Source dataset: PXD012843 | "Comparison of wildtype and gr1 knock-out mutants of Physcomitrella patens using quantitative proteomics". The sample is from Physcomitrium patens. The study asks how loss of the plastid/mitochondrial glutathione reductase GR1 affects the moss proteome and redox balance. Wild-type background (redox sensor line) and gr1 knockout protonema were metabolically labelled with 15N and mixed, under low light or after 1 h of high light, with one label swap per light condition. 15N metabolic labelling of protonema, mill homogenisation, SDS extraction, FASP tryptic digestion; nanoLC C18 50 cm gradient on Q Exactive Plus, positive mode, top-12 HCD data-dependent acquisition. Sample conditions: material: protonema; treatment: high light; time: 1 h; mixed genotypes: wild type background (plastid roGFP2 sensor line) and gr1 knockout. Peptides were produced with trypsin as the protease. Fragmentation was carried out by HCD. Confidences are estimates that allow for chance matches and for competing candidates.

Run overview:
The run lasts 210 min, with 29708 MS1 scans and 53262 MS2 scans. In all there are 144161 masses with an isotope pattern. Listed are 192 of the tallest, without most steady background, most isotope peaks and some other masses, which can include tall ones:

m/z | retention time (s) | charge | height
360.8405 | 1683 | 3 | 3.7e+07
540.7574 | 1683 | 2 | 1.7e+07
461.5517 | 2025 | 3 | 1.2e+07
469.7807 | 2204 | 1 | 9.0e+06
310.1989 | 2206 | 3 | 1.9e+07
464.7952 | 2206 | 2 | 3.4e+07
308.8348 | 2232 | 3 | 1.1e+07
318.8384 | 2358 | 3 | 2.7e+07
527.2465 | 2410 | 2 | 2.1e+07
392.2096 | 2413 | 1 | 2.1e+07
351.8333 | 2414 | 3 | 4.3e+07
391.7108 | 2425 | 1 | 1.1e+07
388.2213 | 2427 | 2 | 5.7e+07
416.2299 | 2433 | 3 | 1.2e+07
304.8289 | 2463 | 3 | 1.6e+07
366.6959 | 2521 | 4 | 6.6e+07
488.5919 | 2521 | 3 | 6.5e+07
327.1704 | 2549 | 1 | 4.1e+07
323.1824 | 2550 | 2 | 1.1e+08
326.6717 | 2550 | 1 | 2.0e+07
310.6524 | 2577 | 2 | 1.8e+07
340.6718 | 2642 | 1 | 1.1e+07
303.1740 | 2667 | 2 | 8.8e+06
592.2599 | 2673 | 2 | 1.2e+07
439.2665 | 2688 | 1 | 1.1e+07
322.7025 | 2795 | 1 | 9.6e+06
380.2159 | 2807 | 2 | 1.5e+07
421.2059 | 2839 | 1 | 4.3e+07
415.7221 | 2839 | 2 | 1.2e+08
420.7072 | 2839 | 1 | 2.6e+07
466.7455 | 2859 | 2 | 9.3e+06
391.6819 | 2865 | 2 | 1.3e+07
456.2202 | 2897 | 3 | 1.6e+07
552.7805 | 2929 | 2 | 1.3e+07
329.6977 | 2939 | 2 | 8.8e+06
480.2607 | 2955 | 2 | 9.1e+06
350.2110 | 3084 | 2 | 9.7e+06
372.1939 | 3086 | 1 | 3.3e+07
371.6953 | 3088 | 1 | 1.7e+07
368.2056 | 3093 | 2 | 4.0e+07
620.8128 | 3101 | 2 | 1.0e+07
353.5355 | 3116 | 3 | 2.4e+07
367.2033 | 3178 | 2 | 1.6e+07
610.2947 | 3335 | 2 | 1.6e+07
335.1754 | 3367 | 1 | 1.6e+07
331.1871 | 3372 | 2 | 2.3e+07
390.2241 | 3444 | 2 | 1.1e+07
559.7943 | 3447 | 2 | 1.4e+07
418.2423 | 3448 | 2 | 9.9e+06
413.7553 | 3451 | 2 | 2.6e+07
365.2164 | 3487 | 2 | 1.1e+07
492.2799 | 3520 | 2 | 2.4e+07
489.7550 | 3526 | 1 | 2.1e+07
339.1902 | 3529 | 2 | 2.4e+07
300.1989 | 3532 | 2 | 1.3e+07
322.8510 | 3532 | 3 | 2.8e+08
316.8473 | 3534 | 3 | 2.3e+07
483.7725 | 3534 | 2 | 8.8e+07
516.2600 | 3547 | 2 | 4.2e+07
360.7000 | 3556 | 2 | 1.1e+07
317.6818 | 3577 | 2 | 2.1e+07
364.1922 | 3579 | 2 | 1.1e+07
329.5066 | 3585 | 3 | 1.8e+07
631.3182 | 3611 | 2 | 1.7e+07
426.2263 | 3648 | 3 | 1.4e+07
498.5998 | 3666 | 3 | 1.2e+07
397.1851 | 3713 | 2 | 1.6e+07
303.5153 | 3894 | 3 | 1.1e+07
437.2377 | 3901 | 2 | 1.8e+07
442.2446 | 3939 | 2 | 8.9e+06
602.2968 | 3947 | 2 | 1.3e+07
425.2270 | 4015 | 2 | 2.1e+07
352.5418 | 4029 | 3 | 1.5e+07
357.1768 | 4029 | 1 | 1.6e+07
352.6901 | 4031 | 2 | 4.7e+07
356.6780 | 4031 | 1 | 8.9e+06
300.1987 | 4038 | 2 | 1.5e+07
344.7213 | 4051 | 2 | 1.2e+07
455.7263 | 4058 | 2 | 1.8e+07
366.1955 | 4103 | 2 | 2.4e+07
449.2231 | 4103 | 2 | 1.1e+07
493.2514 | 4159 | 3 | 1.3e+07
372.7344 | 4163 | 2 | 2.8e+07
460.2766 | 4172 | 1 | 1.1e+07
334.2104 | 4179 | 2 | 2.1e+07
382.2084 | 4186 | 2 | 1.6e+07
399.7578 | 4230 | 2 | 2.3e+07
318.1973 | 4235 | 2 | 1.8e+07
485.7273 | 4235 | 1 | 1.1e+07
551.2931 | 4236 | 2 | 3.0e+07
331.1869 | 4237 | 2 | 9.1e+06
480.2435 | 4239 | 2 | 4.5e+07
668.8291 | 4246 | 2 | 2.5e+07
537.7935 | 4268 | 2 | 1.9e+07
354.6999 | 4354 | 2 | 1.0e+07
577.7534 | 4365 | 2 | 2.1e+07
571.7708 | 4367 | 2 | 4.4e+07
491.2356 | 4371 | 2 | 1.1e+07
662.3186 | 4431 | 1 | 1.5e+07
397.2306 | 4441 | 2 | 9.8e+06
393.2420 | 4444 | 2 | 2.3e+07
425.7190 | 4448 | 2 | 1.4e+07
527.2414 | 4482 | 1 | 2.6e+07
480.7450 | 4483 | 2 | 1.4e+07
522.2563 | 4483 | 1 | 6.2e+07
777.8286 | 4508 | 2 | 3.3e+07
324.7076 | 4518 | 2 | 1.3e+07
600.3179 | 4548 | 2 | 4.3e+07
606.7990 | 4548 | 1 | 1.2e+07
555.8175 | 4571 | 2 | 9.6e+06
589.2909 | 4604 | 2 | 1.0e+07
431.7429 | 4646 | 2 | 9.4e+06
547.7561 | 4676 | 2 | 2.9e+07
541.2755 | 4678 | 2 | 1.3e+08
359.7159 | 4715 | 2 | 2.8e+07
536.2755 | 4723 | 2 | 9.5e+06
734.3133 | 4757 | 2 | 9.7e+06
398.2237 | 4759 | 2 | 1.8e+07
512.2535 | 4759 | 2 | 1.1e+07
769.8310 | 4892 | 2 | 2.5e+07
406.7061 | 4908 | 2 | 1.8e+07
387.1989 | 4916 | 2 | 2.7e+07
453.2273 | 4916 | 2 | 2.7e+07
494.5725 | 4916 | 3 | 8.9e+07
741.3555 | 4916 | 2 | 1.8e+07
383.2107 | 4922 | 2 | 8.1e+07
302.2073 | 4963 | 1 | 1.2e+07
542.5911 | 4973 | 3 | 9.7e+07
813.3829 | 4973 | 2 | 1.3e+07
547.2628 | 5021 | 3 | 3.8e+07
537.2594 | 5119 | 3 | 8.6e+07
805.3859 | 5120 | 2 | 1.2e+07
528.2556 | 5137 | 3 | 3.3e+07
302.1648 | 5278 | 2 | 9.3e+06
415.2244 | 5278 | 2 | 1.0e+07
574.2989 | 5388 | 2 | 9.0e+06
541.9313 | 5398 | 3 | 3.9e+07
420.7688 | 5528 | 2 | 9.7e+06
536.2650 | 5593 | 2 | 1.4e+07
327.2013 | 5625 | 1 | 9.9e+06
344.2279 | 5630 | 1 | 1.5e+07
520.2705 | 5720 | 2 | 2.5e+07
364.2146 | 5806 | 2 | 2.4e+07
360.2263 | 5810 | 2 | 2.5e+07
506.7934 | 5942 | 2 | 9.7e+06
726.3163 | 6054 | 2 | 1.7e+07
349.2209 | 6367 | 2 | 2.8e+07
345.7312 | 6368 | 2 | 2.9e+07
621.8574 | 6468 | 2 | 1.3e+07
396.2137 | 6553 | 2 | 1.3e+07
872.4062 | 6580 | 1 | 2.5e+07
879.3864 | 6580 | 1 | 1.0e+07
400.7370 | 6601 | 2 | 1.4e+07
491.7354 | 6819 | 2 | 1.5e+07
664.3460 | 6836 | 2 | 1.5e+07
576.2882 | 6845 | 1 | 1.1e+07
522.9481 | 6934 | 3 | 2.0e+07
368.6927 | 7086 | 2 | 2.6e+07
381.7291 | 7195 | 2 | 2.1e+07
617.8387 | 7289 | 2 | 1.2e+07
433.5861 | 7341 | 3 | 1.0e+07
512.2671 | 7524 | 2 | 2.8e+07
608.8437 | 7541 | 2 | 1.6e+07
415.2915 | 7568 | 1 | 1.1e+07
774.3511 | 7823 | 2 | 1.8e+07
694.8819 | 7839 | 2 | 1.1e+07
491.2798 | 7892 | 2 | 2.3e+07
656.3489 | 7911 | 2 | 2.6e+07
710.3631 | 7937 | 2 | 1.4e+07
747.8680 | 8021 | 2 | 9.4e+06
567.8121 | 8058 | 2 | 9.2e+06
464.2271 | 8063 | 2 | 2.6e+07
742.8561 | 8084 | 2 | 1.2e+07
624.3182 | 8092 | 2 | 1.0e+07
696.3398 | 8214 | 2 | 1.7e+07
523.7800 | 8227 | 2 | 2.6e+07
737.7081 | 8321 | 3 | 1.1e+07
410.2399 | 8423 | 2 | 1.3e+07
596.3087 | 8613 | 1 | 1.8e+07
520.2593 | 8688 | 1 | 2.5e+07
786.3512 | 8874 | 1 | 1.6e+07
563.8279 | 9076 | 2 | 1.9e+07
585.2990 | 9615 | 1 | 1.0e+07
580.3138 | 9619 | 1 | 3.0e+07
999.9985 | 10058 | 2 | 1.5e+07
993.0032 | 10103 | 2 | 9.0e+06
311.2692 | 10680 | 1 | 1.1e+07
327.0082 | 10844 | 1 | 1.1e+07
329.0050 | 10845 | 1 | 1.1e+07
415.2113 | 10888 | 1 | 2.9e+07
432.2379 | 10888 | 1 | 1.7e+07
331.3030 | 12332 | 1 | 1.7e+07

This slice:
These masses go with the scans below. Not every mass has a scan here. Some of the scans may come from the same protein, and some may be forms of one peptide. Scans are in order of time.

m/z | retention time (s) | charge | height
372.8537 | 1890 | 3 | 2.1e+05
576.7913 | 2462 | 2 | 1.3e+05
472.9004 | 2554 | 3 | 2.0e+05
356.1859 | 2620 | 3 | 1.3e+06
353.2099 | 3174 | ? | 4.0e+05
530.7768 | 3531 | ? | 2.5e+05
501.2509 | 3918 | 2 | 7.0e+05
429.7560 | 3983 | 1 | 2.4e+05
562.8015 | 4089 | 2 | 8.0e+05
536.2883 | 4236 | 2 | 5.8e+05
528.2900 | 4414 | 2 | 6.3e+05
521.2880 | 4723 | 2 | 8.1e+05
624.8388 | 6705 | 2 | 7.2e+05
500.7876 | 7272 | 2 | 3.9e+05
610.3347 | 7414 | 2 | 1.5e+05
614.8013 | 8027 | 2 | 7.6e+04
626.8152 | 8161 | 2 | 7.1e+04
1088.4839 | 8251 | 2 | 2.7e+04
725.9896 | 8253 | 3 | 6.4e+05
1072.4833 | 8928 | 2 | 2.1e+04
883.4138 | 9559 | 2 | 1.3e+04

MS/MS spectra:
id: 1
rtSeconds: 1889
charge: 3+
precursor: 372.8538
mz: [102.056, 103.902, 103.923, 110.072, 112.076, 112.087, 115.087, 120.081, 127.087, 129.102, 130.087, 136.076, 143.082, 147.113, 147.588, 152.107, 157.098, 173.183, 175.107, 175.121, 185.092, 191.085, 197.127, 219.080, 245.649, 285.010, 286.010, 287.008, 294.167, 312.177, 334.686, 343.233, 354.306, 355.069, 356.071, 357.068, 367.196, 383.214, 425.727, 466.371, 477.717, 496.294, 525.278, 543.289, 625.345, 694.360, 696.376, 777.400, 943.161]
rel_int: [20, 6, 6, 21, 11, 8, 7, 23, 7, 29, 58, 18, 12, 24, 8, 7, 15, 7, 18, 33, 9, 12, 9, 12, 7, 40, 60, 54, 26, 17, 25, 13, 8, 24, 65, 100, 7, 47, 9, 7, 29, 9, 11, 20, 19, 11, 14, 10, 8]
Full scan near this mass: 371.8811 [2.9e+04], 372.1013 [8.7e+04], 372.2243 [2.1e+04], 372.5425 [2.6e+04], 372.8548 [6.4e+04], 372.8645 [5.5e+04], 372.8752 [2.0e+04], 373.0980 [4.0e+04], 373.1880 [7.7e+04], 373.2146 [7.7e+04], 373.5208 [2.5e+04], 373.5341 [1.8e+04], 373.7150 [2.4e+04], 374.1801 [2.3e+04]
Putative peptide: TTM(ox)AAEIAHR
Assignment confidence: 99%
Peak annotations:
- imm(E), 102.06
- imm(H), 110.07
- imm(R-NH3), 112.09
- a2, 175.11
- y1, 175.12
- b2-H2O, 185.09
- y2-H2O, 294.17
- y2, 312.18
- y3, 383.21
- y4, 496.29
- y5, 625.35
- y6, 696.38

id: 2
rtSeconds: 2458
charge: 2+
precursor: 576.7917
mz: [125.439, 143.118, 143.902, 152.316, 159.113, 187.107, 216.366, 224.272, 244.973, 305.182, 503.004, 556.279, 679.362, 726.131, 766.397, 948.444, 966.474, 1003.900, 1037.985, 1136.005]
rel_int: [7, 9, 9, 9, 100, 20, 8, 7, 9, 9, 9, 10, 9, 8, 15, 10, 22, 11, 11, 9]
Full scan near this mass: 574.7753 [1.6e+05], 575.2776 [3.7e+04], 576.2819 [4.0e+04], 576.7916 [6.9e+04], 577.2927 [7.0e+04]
Putative peptide: SVAESSSSIASK
Assignment confidence: 90%
Peak annotations:
- a2, 159.11
- b2, 187.11
- y3, 305.18
- y7, 679.36
- y8, 766.40
- y10, 966.47

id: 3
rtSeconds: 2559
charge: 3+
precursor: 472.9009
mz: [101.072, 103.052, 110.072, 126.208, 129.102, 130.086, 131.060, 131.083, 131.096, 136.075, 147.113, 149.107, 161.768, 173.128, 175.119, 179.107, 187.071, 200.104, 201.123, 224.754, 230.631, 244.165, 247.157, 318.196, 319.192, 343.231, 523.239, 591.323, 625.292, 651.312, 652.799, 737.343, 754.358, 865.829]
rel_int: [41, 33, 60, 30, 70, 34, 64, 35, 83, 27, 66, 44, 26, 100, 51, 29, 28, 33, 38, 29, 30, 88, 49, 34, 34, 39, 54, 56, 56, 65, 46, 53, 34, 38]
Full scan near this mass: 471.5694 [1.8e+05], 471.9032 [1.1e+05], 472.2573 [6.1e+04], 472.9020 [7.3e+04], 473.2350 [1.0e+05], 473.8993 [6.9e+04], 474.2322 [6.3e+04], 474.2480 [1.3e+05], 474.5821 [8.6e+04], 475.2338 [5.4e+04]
Putative peptide: no peptide assigned

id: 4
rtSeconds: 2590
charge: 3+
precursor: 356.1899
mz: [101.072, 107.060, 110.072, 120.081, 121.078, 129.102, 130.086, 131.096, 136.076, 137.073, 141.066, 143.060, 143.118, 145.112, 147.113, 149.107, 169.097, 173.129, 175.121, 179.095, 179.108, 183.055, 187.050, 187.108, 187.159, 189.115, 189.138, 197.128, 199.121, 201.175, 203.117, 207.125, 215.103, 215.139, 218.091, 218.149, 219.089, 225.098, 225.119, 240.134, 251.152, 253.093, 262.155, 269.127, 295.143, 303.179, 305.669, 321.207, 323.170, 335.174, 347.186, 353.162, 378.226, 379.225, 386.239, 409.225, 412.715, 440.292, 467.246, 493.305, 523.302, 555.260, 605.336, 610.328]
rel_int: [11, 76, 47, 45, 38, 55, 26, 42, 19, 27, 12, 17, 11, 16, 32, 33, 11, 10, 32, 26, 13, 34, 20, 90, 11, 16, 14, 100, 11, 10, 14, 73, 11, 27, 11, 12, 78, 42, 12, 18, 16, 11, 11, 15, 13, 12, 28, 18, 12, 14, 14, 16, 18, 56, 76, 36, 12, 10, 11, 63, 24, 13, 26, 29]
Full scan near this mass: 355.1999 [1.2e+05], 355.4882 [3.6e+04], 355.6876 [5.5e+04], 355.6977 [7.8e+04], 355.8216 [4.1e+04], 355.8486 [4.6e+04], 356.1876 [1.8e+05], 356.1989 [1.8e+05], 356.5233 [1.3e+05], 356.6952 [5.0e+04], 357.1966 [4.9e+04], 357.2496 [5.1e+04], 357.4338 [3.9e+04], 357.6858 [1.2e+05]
Putative peptide: ELDVSHPAAK
Assignment confidence: 99%
Peak annotations:
- imm(H), 110.07
- y1-H2O, 129.10
- y1-NH3, 130.09
- y1, 147.11
- a2, 215.14
- y2, 218.15
- b2-H2O, 225.12
- y5(2+), 262.16
- y6(2+), 305.67
- y4, 386.24
- y8(2+), 412.72
- y5, 523.30
- y6, 610.33

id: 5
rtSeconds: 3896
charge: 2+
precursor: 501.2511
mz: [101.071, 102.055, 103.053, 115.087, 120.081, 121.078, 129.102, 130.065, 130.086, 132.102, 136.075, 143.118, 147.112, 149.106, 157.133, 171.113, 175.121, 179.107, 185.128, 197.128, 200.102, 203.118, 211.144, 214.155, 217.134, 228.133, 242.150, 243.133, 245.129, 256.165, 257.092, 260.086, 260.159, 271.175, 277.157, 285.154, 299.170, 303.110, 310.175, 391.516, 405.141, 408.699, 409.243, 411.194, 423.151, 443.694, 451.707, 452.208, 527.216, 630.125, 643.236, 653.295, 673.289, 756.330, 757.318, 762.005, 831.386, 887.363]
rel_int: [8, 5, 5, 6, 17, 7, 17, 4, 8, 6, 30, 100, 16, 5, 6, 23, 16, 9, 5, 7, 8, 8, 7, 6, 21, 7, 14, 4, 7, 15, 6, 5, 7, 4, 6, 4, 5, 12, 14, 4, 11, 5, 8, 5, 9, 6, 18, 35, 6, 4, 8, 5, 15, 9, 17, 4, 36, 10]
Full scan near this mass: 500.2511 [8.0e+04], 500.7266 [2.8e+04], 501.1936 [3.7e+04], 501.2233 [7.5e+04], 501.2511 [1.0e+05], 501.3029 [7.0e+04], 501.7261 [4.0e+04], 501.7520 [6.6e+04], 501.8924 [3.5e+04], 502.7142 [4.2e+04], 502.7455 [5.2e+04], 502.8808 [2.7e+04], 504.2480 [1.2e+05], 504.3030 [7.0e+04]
Putative peptide: AVDGSYVYK
Assignment confidence: 60%
Close rivals: something else (prob. 40%)
Peak annotations:
- y1-H2O, 129.10
- y1-NH3, 130.09
- imm(Y), 136.08
- a2, 143.12
- y1, 147.11
- b2, 171.11
- internal DGS, 260.09
- y2, 310.18
- y3, 409.24
- internal DGSY, 423.15
- y7, 831.39

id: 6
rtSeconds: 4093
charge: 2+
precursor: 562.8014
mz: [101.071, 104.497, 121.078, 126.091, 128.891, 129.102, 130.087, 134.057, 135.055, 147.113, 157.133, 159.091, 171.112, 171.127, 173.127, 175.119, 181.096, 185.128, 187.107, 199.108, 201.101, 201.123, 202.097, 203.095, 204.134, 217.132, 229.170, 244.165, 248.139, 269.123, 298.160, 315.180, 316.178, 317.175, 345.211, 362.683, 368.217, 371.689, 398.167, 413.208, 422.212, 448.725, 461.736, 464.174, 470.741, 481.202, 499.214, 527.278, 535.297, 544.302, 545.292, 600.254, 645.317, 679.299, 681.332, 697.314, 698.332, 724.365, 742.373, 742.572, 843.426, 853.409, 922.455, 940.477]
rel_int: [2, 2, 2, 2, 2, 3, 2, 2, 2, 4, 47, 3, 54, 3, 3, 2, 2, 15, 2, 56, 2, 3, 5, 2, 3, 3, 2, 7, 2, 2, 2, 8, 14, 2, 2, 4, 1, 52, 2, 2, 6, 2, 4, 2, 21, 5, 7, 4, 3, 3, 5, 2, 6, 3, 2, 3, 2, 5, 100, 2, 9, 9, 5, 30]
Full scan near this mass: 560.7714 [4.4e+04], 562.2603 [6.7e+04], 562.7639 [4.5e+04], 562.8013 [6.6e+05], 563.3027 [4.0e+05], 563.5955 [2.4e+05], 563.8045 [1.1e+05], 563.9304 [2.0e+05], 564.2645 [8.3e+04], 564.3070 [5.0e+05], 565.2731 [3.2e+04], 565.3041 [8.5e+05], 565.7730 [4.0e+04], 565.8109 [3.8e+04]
Putative peptide: ALPTPGNETPK
Assignment confidence: 99%
Peak annotations:
- y1-H2O, 129.10
- y1-NH3, 130.09
- y1, 147.11
- a2, 157.13
- internal PT-CO, 171.11
- internal PT-H2O, 181.10
- b2, 185.13
- internal PT, 199.11
- y2, 244.17
- internal PGN, 269.12
- y3, 345.21
- y7-H2O(2+), 362.68
- y7(2+), 371.69
- internal PGNE, 398.17
- y8-H2O(2+), 413.21
- y8(2+), 422.21
- y9-H2O(2+), 461.74
- y9(2+), 470.74
- internal PGNET, 499.21
- y10(2+), 527.28
- y6, 645.32
- y7-H2O, 724.37
- y7, 742.37
- y8, 843.43
- y9-H2O, 922.46
- y9, 940.48

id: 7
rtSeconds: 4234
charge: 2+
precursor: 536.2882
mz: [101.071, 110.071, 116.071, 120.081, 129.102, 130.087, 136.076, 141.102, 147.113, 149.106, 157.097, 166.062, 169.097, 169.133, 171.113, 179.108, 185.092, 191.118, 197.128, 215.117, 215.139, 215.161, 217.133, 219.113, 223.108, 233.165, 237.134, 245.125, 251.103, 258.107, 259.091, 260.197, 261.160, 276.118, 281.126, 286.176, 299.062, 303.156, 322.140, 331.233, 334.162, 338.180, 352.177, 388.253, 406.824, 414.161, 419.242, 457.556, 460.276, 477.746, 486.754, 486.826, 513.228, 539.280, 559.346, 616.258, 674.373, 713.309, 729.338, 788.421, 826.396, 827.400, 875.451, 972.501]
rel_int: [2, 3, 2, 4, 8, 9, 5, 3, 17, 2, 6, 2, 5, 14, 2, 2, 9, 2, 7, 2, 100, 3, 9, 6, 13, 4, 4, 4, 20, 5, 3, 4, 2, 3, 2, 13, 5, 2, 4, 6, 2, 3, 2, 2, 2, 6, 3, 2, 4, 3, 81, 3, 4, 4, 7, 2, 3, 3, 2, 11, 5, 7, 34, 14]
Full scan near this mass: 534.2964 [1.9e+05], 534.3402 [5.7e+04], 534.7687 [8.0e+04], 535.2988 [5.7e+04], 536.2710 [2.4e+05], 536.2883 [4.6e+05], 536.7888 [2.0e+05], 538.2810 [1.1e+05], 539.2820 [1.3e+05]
Putative peptide: VPSNDVEALK
Assignment confidence: 99%
Peak annotations:
- y1-H2O, 129.10
- y1-NH3, 130.09
- y1, 147.11
- internal PS-CO, 157.10
- a2, 169.13
- internal PS, 185.09
- b2, 197.13
- y2, 260.20
- y3, 331.23
- internal PSND, 414.16
- y4, 460.28
- y9-H2O(2+), 477.75
- y9(2+), 486.75
- b5, 513.23
- y5, 559.35
- y6, 674.37
- y7, 788.42
- y8, 875.45
- y9, 972.50

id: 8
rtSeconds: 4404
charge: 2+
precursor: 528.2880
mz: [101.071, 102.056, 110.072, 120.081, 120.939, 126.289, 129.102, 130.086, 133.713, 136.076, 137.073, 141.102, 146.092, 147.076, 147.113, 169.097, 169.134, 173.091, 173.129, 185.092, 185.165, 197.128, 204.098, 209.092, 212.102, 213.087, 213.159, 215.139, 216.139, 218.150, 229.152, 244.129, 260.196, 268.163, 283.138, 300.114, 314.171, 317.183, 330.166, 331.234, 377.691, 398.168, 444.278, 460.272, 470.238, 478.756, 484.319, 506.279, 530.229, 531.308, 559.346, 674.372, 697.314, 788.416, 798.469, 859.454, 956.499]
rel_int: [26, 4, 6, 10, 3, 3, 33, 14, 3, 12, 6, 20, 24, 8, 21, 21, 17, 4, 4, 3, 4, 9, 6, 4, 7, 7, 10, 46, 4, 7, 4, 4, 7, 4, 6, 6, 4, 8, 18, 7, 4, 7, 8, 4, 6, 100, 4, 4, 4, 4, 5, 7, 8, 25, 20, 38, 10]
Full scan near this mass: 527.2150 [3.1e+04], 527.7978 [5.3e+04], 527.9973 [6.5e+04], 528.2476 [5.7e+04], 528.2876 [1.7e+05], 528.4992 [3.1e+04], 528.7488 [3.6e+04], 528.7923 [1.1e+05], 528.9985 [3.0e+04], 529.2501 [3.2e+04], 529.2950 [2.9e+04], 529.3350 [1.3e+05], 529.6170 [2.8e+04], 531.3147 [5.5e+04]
Putative peptide: VPANDVEALK
Assignment confidence: 99%
Peak annotations:
- imm(E), 102.06
- y1-H2O, 129.10
- y1-NH3, 130.09
- internal PA-CO, 141.10
- y1, 147.11
- internal PA, 169.10
- a2, 169.13
- b2, 197.13
- y2, 260.20
- b3, 268.16
- internal PAN, 283.14
- internal EAL, 314.17
- y3, 331.23
- internal PAND, 398.17
- y4, 460.27
- y9-NH3(2+), 470.24
- y9(2+), 478.76
- y5, 559.35
- y6, 674.37
- y7, 788.42
- y8, 859.45
- y9, 956.50

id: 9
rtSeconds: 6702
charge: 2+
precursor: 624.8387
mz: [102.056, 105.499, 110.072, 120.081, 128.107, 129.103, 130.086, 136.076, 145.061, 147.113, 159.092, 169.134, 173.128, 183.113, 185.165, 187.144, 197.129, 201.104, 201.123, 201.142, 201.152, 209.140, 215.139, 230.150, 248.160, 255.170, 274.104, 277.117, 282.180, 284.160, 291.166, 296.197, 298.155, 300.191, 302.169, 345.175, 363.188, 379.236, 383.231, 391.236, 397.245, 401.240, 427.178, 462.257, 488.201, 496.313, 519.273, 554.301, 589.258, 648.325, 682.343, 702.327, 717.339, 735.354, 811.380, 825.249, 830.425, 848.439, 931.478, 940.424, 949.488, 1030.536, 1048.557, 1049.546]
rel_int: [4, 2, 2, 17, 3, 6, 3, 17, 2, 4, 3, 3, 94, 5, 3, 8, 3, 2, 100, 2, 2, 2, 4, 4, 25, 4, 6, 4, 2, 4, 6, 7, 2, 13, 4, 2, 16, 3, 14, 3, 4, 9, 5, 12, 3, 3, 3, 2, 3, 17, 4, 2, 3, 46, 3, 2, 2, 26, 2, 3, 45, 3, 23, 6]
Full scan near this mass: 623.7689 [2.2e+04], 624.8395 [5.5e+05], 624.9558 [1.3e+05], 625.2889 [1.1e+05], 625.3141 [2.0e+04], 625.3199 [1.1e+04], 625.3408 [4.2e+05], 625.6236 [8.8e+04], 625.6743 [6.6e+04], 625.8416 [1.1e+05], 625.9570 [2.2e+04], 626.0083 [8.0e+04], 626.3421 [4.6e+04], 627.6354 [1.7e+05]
Putative peptide: SLVTLSGEVDTK
Assignment confidence: 99%
Peak annotations:
- imm(E), 102.06
- y1-H2O, 129.10
- y1-NH3, 130.09
- internal SG, 145.06
- y1, 147.11
- a2, 173.13
- b2-H2O, 183.11
- internal TL-CO, 187.14
- internal TL-H2O, 197.13
- b2, 201.12
- internal TL, 215.14
- y2-H2O, 230.15
- y2, 248.16
- internal SGE, 274.10
- b3-H2O, 282.18
- internal TLS-H2O, 284.16
- b3, 300.19
- internal TLS, 302.17
- y3-H2O, 345.18
- y3, 363.19
- b4-H2O, 383.23
- b4, 401.24
- y4, 462.26
- b5-H2O, 496.31
- y6, 648.33
- y7-H2O, 717.34
- y7, 735.35
- y8-H2O, 830.43
- y8, 848.44
- y9-H2O, 931.48
- y9, 949.49
- y10-H2O, 1030.54
- y10, 1048.56

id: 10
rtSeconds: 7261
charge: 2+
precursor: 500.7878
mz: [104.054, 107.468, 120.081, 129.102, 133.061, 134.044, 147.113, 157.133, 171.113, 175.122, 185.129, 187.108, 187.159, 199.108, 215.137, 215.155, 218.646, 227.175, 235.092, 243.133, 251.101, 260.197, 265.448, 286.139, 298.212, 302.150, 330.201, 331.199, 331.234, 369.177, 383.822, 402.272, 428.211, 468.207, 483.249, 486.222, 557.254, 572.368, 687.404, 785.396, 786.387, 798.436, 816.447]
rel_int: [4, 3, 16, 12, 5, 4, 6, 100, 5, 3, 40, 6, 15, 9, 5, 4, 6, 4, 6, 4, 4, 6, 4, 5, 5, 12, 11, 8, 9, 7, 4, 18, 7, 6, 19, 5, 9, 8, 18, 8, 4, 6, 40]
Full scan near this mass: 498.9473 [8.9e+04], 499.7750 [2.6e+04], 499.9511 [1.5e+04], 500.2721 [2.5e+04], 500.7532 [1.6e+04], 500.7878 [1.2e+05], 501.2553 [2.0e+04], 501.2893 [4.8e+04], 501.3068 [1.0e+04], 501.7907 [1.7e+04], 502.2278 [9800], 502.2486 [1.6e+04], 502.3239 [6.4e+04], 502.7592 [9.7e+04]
Putative peptide: ALEDAVAALK
Assignment confidence: 99%
Peak annotations:
- y1-H2O, 129.10
- y1, 147.11
- a2, 157.13
- internal AV, 171.11
- b2, 185.13
- internal LE-CO, 215.14
- internal LE, 243.13
- y2, 260.20
- internal DAV, 286.14
- y3, 331.23
- y4, 402.27
- y7, 687.40
- y8-H2O, 798.44
- y8, 816.45

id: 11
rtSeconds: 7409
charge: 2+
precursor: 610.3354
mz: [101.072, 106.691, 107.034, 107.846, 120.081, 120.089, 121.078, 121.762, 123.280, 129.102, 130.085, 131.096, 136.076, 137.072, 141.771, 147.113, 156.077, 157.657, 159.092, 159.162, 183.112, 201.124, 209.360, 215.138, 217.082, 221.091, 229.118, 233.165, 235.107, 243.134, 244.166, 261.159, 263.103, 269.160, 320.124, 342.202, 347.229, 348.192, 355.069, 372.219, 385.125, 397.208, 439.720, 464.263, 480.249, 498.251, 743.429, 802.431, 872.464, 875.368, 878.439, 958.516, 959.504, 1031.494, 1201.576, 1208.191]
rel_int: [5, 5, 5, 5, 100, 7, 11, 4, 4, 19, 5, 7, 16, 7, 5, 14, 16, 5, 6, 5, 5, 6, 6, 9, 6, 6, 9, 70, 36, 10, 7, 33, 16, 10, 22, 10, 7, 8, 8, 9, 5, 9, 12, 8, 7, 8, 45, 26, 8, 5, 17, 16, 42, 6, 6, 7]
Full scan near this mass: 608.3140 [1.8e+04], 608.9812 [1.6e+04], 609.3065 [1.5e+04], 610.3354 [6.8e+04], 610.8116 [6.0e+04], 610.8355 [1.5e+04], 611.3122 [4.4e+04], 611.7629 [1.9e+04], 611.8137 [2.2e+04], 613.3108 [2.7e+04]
Putative peptide: FLSEPALDTVK
Assignment confidence: 65%
Close rivals: something else (prob. 35%)
Peak annotations:
- imm(F), 120.08
- y1-H2O, 129.10
- y1-NH3, 130.09
- y1, 147.11
- internal LS-H2O, 183.11
- internal LS, 201.12
- internal SE, 217.08
- internal LD, 229.12
- a2, 233.17
- b2, 261.16
- y3, 347.23
- b3, 348.19
- y7(2+), 372.22
- internal PALD, 397.21
- y9(2+), 480.25
- y7, 743.43
- y8, 872.46
- y9, 959.50

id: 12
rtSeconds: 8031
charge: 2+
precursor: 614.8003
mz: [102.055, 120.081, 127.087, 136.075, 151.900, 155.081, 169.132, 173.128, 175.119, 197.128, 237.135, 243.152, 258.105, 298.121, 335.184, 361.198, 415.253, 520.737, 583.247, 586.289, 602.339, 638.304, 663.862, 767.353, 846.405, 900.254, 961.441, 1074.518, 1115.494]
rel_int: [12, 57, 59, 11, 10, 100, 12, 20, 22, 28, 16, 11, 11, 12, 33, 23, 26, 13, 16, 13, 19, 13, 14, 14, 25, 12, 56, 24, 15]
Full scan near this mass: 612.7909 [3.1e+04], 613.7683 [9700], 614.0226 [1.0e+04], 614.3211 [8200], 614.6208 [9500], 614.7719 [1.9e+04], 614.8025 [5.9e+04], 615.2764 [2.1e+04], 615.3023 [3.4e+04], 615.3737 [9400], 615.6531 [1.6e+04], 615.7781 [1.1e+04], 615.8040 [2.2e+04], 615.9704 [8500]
Putative peptide: GPLDEDQIWR
Assignment confidence: 99%
Peak annotations:
- imm(E), 102.06
- a2, 127.09
- b2, 155.08
- y1, 175.12
- y2, 361.20
- y9(2+), 586.29
- y4, 602.34
- y6, 846.41
- y7, 961.44
- y8, 1074.52

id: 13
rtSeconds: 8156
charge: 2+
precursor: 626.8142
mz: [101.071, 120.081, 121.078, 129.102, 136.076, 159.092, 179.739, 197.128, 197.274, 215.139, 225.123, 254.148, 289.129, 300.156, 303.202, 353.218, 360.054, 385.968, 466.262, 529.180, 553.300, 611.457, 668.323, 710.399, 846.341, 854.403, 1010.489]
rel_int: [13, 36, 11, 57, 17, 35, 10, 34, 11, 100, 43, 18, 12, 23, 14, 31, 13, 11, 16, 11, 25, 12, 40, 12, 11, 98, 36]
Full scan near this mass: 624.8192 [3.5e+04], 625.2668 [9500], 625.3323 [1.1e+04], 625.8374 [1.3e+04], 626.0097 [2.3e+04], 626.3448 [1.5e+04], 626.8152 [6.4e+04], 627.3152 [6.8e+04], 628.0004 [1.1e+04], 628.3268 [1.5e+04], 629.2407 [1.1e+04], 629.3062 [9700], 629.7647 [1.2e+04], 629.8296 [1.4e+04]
Putative peptide: ELGVWDSYGVK
Assignment confidence: 99%
Peak annotations:
- y1-H2O, 129.10
- imm(Y), 136.08
- imm(W), 159.09
- a2, 215.14
- b2-H2O, 225.12
- b3, 300.16
- y3, 303.20
- y4, 466.26
- y5, 553.30
- y6, 668.32
- y7, 854.40
- y9, 1010.49

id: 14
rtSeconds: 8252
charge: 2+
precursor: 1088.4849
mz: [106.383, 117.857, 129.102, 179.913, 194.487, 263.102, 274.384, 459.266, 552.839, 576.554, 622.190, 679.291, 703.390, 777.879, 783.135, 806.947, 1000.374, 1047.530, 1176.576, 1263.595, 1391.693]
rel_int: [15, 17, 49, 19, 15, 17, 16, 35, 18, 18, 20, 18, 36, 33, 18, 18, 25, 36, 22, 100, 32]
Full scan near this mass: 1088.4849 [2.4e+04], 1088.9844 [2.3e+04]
Putative peptide: DFDEDYKSETQDMIGQVR
Assignment confidence: 90%
Peak annotations:
- b2, 263.10
- y4, 459.27
- b5, 622.19
- y6, 703.39
- y13(2+), 777.88
- y9, 1047.53
- y11, 1263.60
- y12, 1391.69

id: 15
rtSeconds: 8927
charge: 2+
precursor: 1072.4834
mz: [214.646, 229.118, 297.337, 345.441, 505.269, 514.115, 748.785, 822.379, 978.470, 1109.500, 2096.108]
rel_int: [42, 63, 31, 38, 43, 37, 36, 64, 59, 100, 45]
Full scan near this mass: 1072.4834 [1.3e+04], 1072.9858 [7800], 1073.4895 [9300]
Putative peptide: VEFDEMGQVMGVTSEGETAK
Assignment confidence: 90%
Peak annotations:
- b2, 229.12
- y8, 822.38
- y10, 978.47
- y11, 1109.50

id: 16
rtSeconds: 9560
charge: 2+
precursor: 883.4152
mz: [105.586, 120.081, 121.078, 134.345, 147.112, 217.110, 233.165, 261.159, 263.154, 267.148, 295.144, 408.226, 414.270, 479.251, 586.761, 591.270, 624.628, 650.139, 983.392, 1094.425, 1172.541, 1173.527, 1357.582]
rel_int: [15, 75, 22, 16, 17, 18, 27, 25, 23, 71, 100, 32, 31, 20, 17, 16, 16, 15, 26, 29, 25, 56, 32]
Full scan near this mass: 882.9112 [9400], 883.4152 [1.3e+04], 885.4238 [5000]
Putative peptide: FFIFVQNYDEEDAK isolated at M+1
Assignment confidence: 85%
Close rivals: something else (prob. 15%)
Peak annotations:
- imm(F), 120.08
- y1, 147.11
- internal FI-CO, 233.17
- internal FI, 261.16
- a2, 267.15
- b2, 295.14
- b3, 408.23
- y5, 591.27
- y8, 983.39
- y9-NH3, 1094.43
- y11, 1357.58

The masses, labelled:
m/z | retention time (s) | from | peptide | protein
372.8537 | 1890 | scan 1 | TTM(ox)AAEIAHR | Uncharacterized protein (A9TKC4)
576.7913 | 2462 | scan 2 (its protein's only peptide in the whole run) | SVAESSSSIASK | Uncharacterized protein (A0A2K1JIU1) (rests on one peptide)
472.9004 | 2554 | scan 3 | unassigned | -
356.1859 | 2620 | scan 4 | ELDVSHPAAK | T-complex protein 1 subunit gamma (A0A2K1JPT0)
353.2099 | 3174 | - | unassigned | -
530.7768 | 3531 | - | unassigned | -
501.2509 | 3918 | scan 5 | AVDGSYVYK (uncertain) | Guanosine nucleotide diphosphate dissociation inhibitor (A9SJS2), if the peptide is right
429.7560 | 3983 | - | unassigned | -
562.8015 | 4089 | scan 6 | ALPTPGNETPK | a variant or close relative of 60S ribosomal protein L18a (A9S8S7)
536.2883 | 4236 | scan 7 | VPSNDVEALK | a variant or close relative of Guanosine nucleotide diphosphate dissociation inhibitor (A9SJS2)
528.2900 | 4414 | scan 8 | VPANDVEALK | Guanosine nucleotide diphosphate dissociation inhibitor (A9SJS2)
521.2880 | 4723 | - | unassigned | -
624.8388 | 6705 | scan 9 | SLVTLSGEVDTK | Uncharacterized protein (A9TKC4)
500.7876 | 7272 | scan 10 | ALEDAVAALK | T-complex protein 1 subunit gamma (A0A2K1JPT0)
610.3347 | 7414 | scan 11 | FLSEPALDTVK (uncertain) | a variant or close relative of Guanosine nucleotide diphosphate dissociation inhibitor (A9SJS2), if the peptide is right
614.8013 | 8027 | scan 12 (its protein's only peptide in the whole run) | GPLDEDQIWR | Transmembrane protein 256 homolog (A9RKB5) (rests on one peptide)
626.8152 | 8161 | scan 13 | ELGVWDSYGVK | T-complex protein 1 subunit gamma (A0A2K1JPT0)
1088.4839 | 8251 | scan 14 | DFDEDYKSETQDMIGQVR | Uncharacterized protein (A0A2K1K4M2)
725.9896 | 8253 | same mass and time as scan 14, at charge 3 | DFDEDYKSETQDMIGQVR | Uncharacterized protein (A0A2K1K4M2)
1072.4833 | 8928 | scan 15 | VEFDEMGQVMGVTSEGETAK | Guanosine nucleotide diphosphate dissociation inhibitor (A9SJS2)
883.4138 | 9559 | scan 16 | FFIFVQNYDEEDAK isolated at M+1 | Guanosine nucleotide diphosphate dissociation inhibitor (A9SJS2)

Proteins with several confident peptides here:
- Scans 1 and 9: 2 peptides of Uncharacterized protein (LOC112292873, A9TKC4). These scans cover residues 196-205 and 249-260 of its 276 residues.
- Scans 4, 10 and 13: 3 peptides of T-complex protein 1 subunit gamma (LOC112289967, A0A2K1JPT0). These scans cover residues 67-76, 127-136 and 492-502 of its 555 residues.
- Scans 7, 8, 15 and 16: 4 peptides of Guanosine nucleotide diphosphate dissociation inhibitor (LOC112274546, A9SJS2) or of its close relatives. Scans 5 and 11 may belong here too.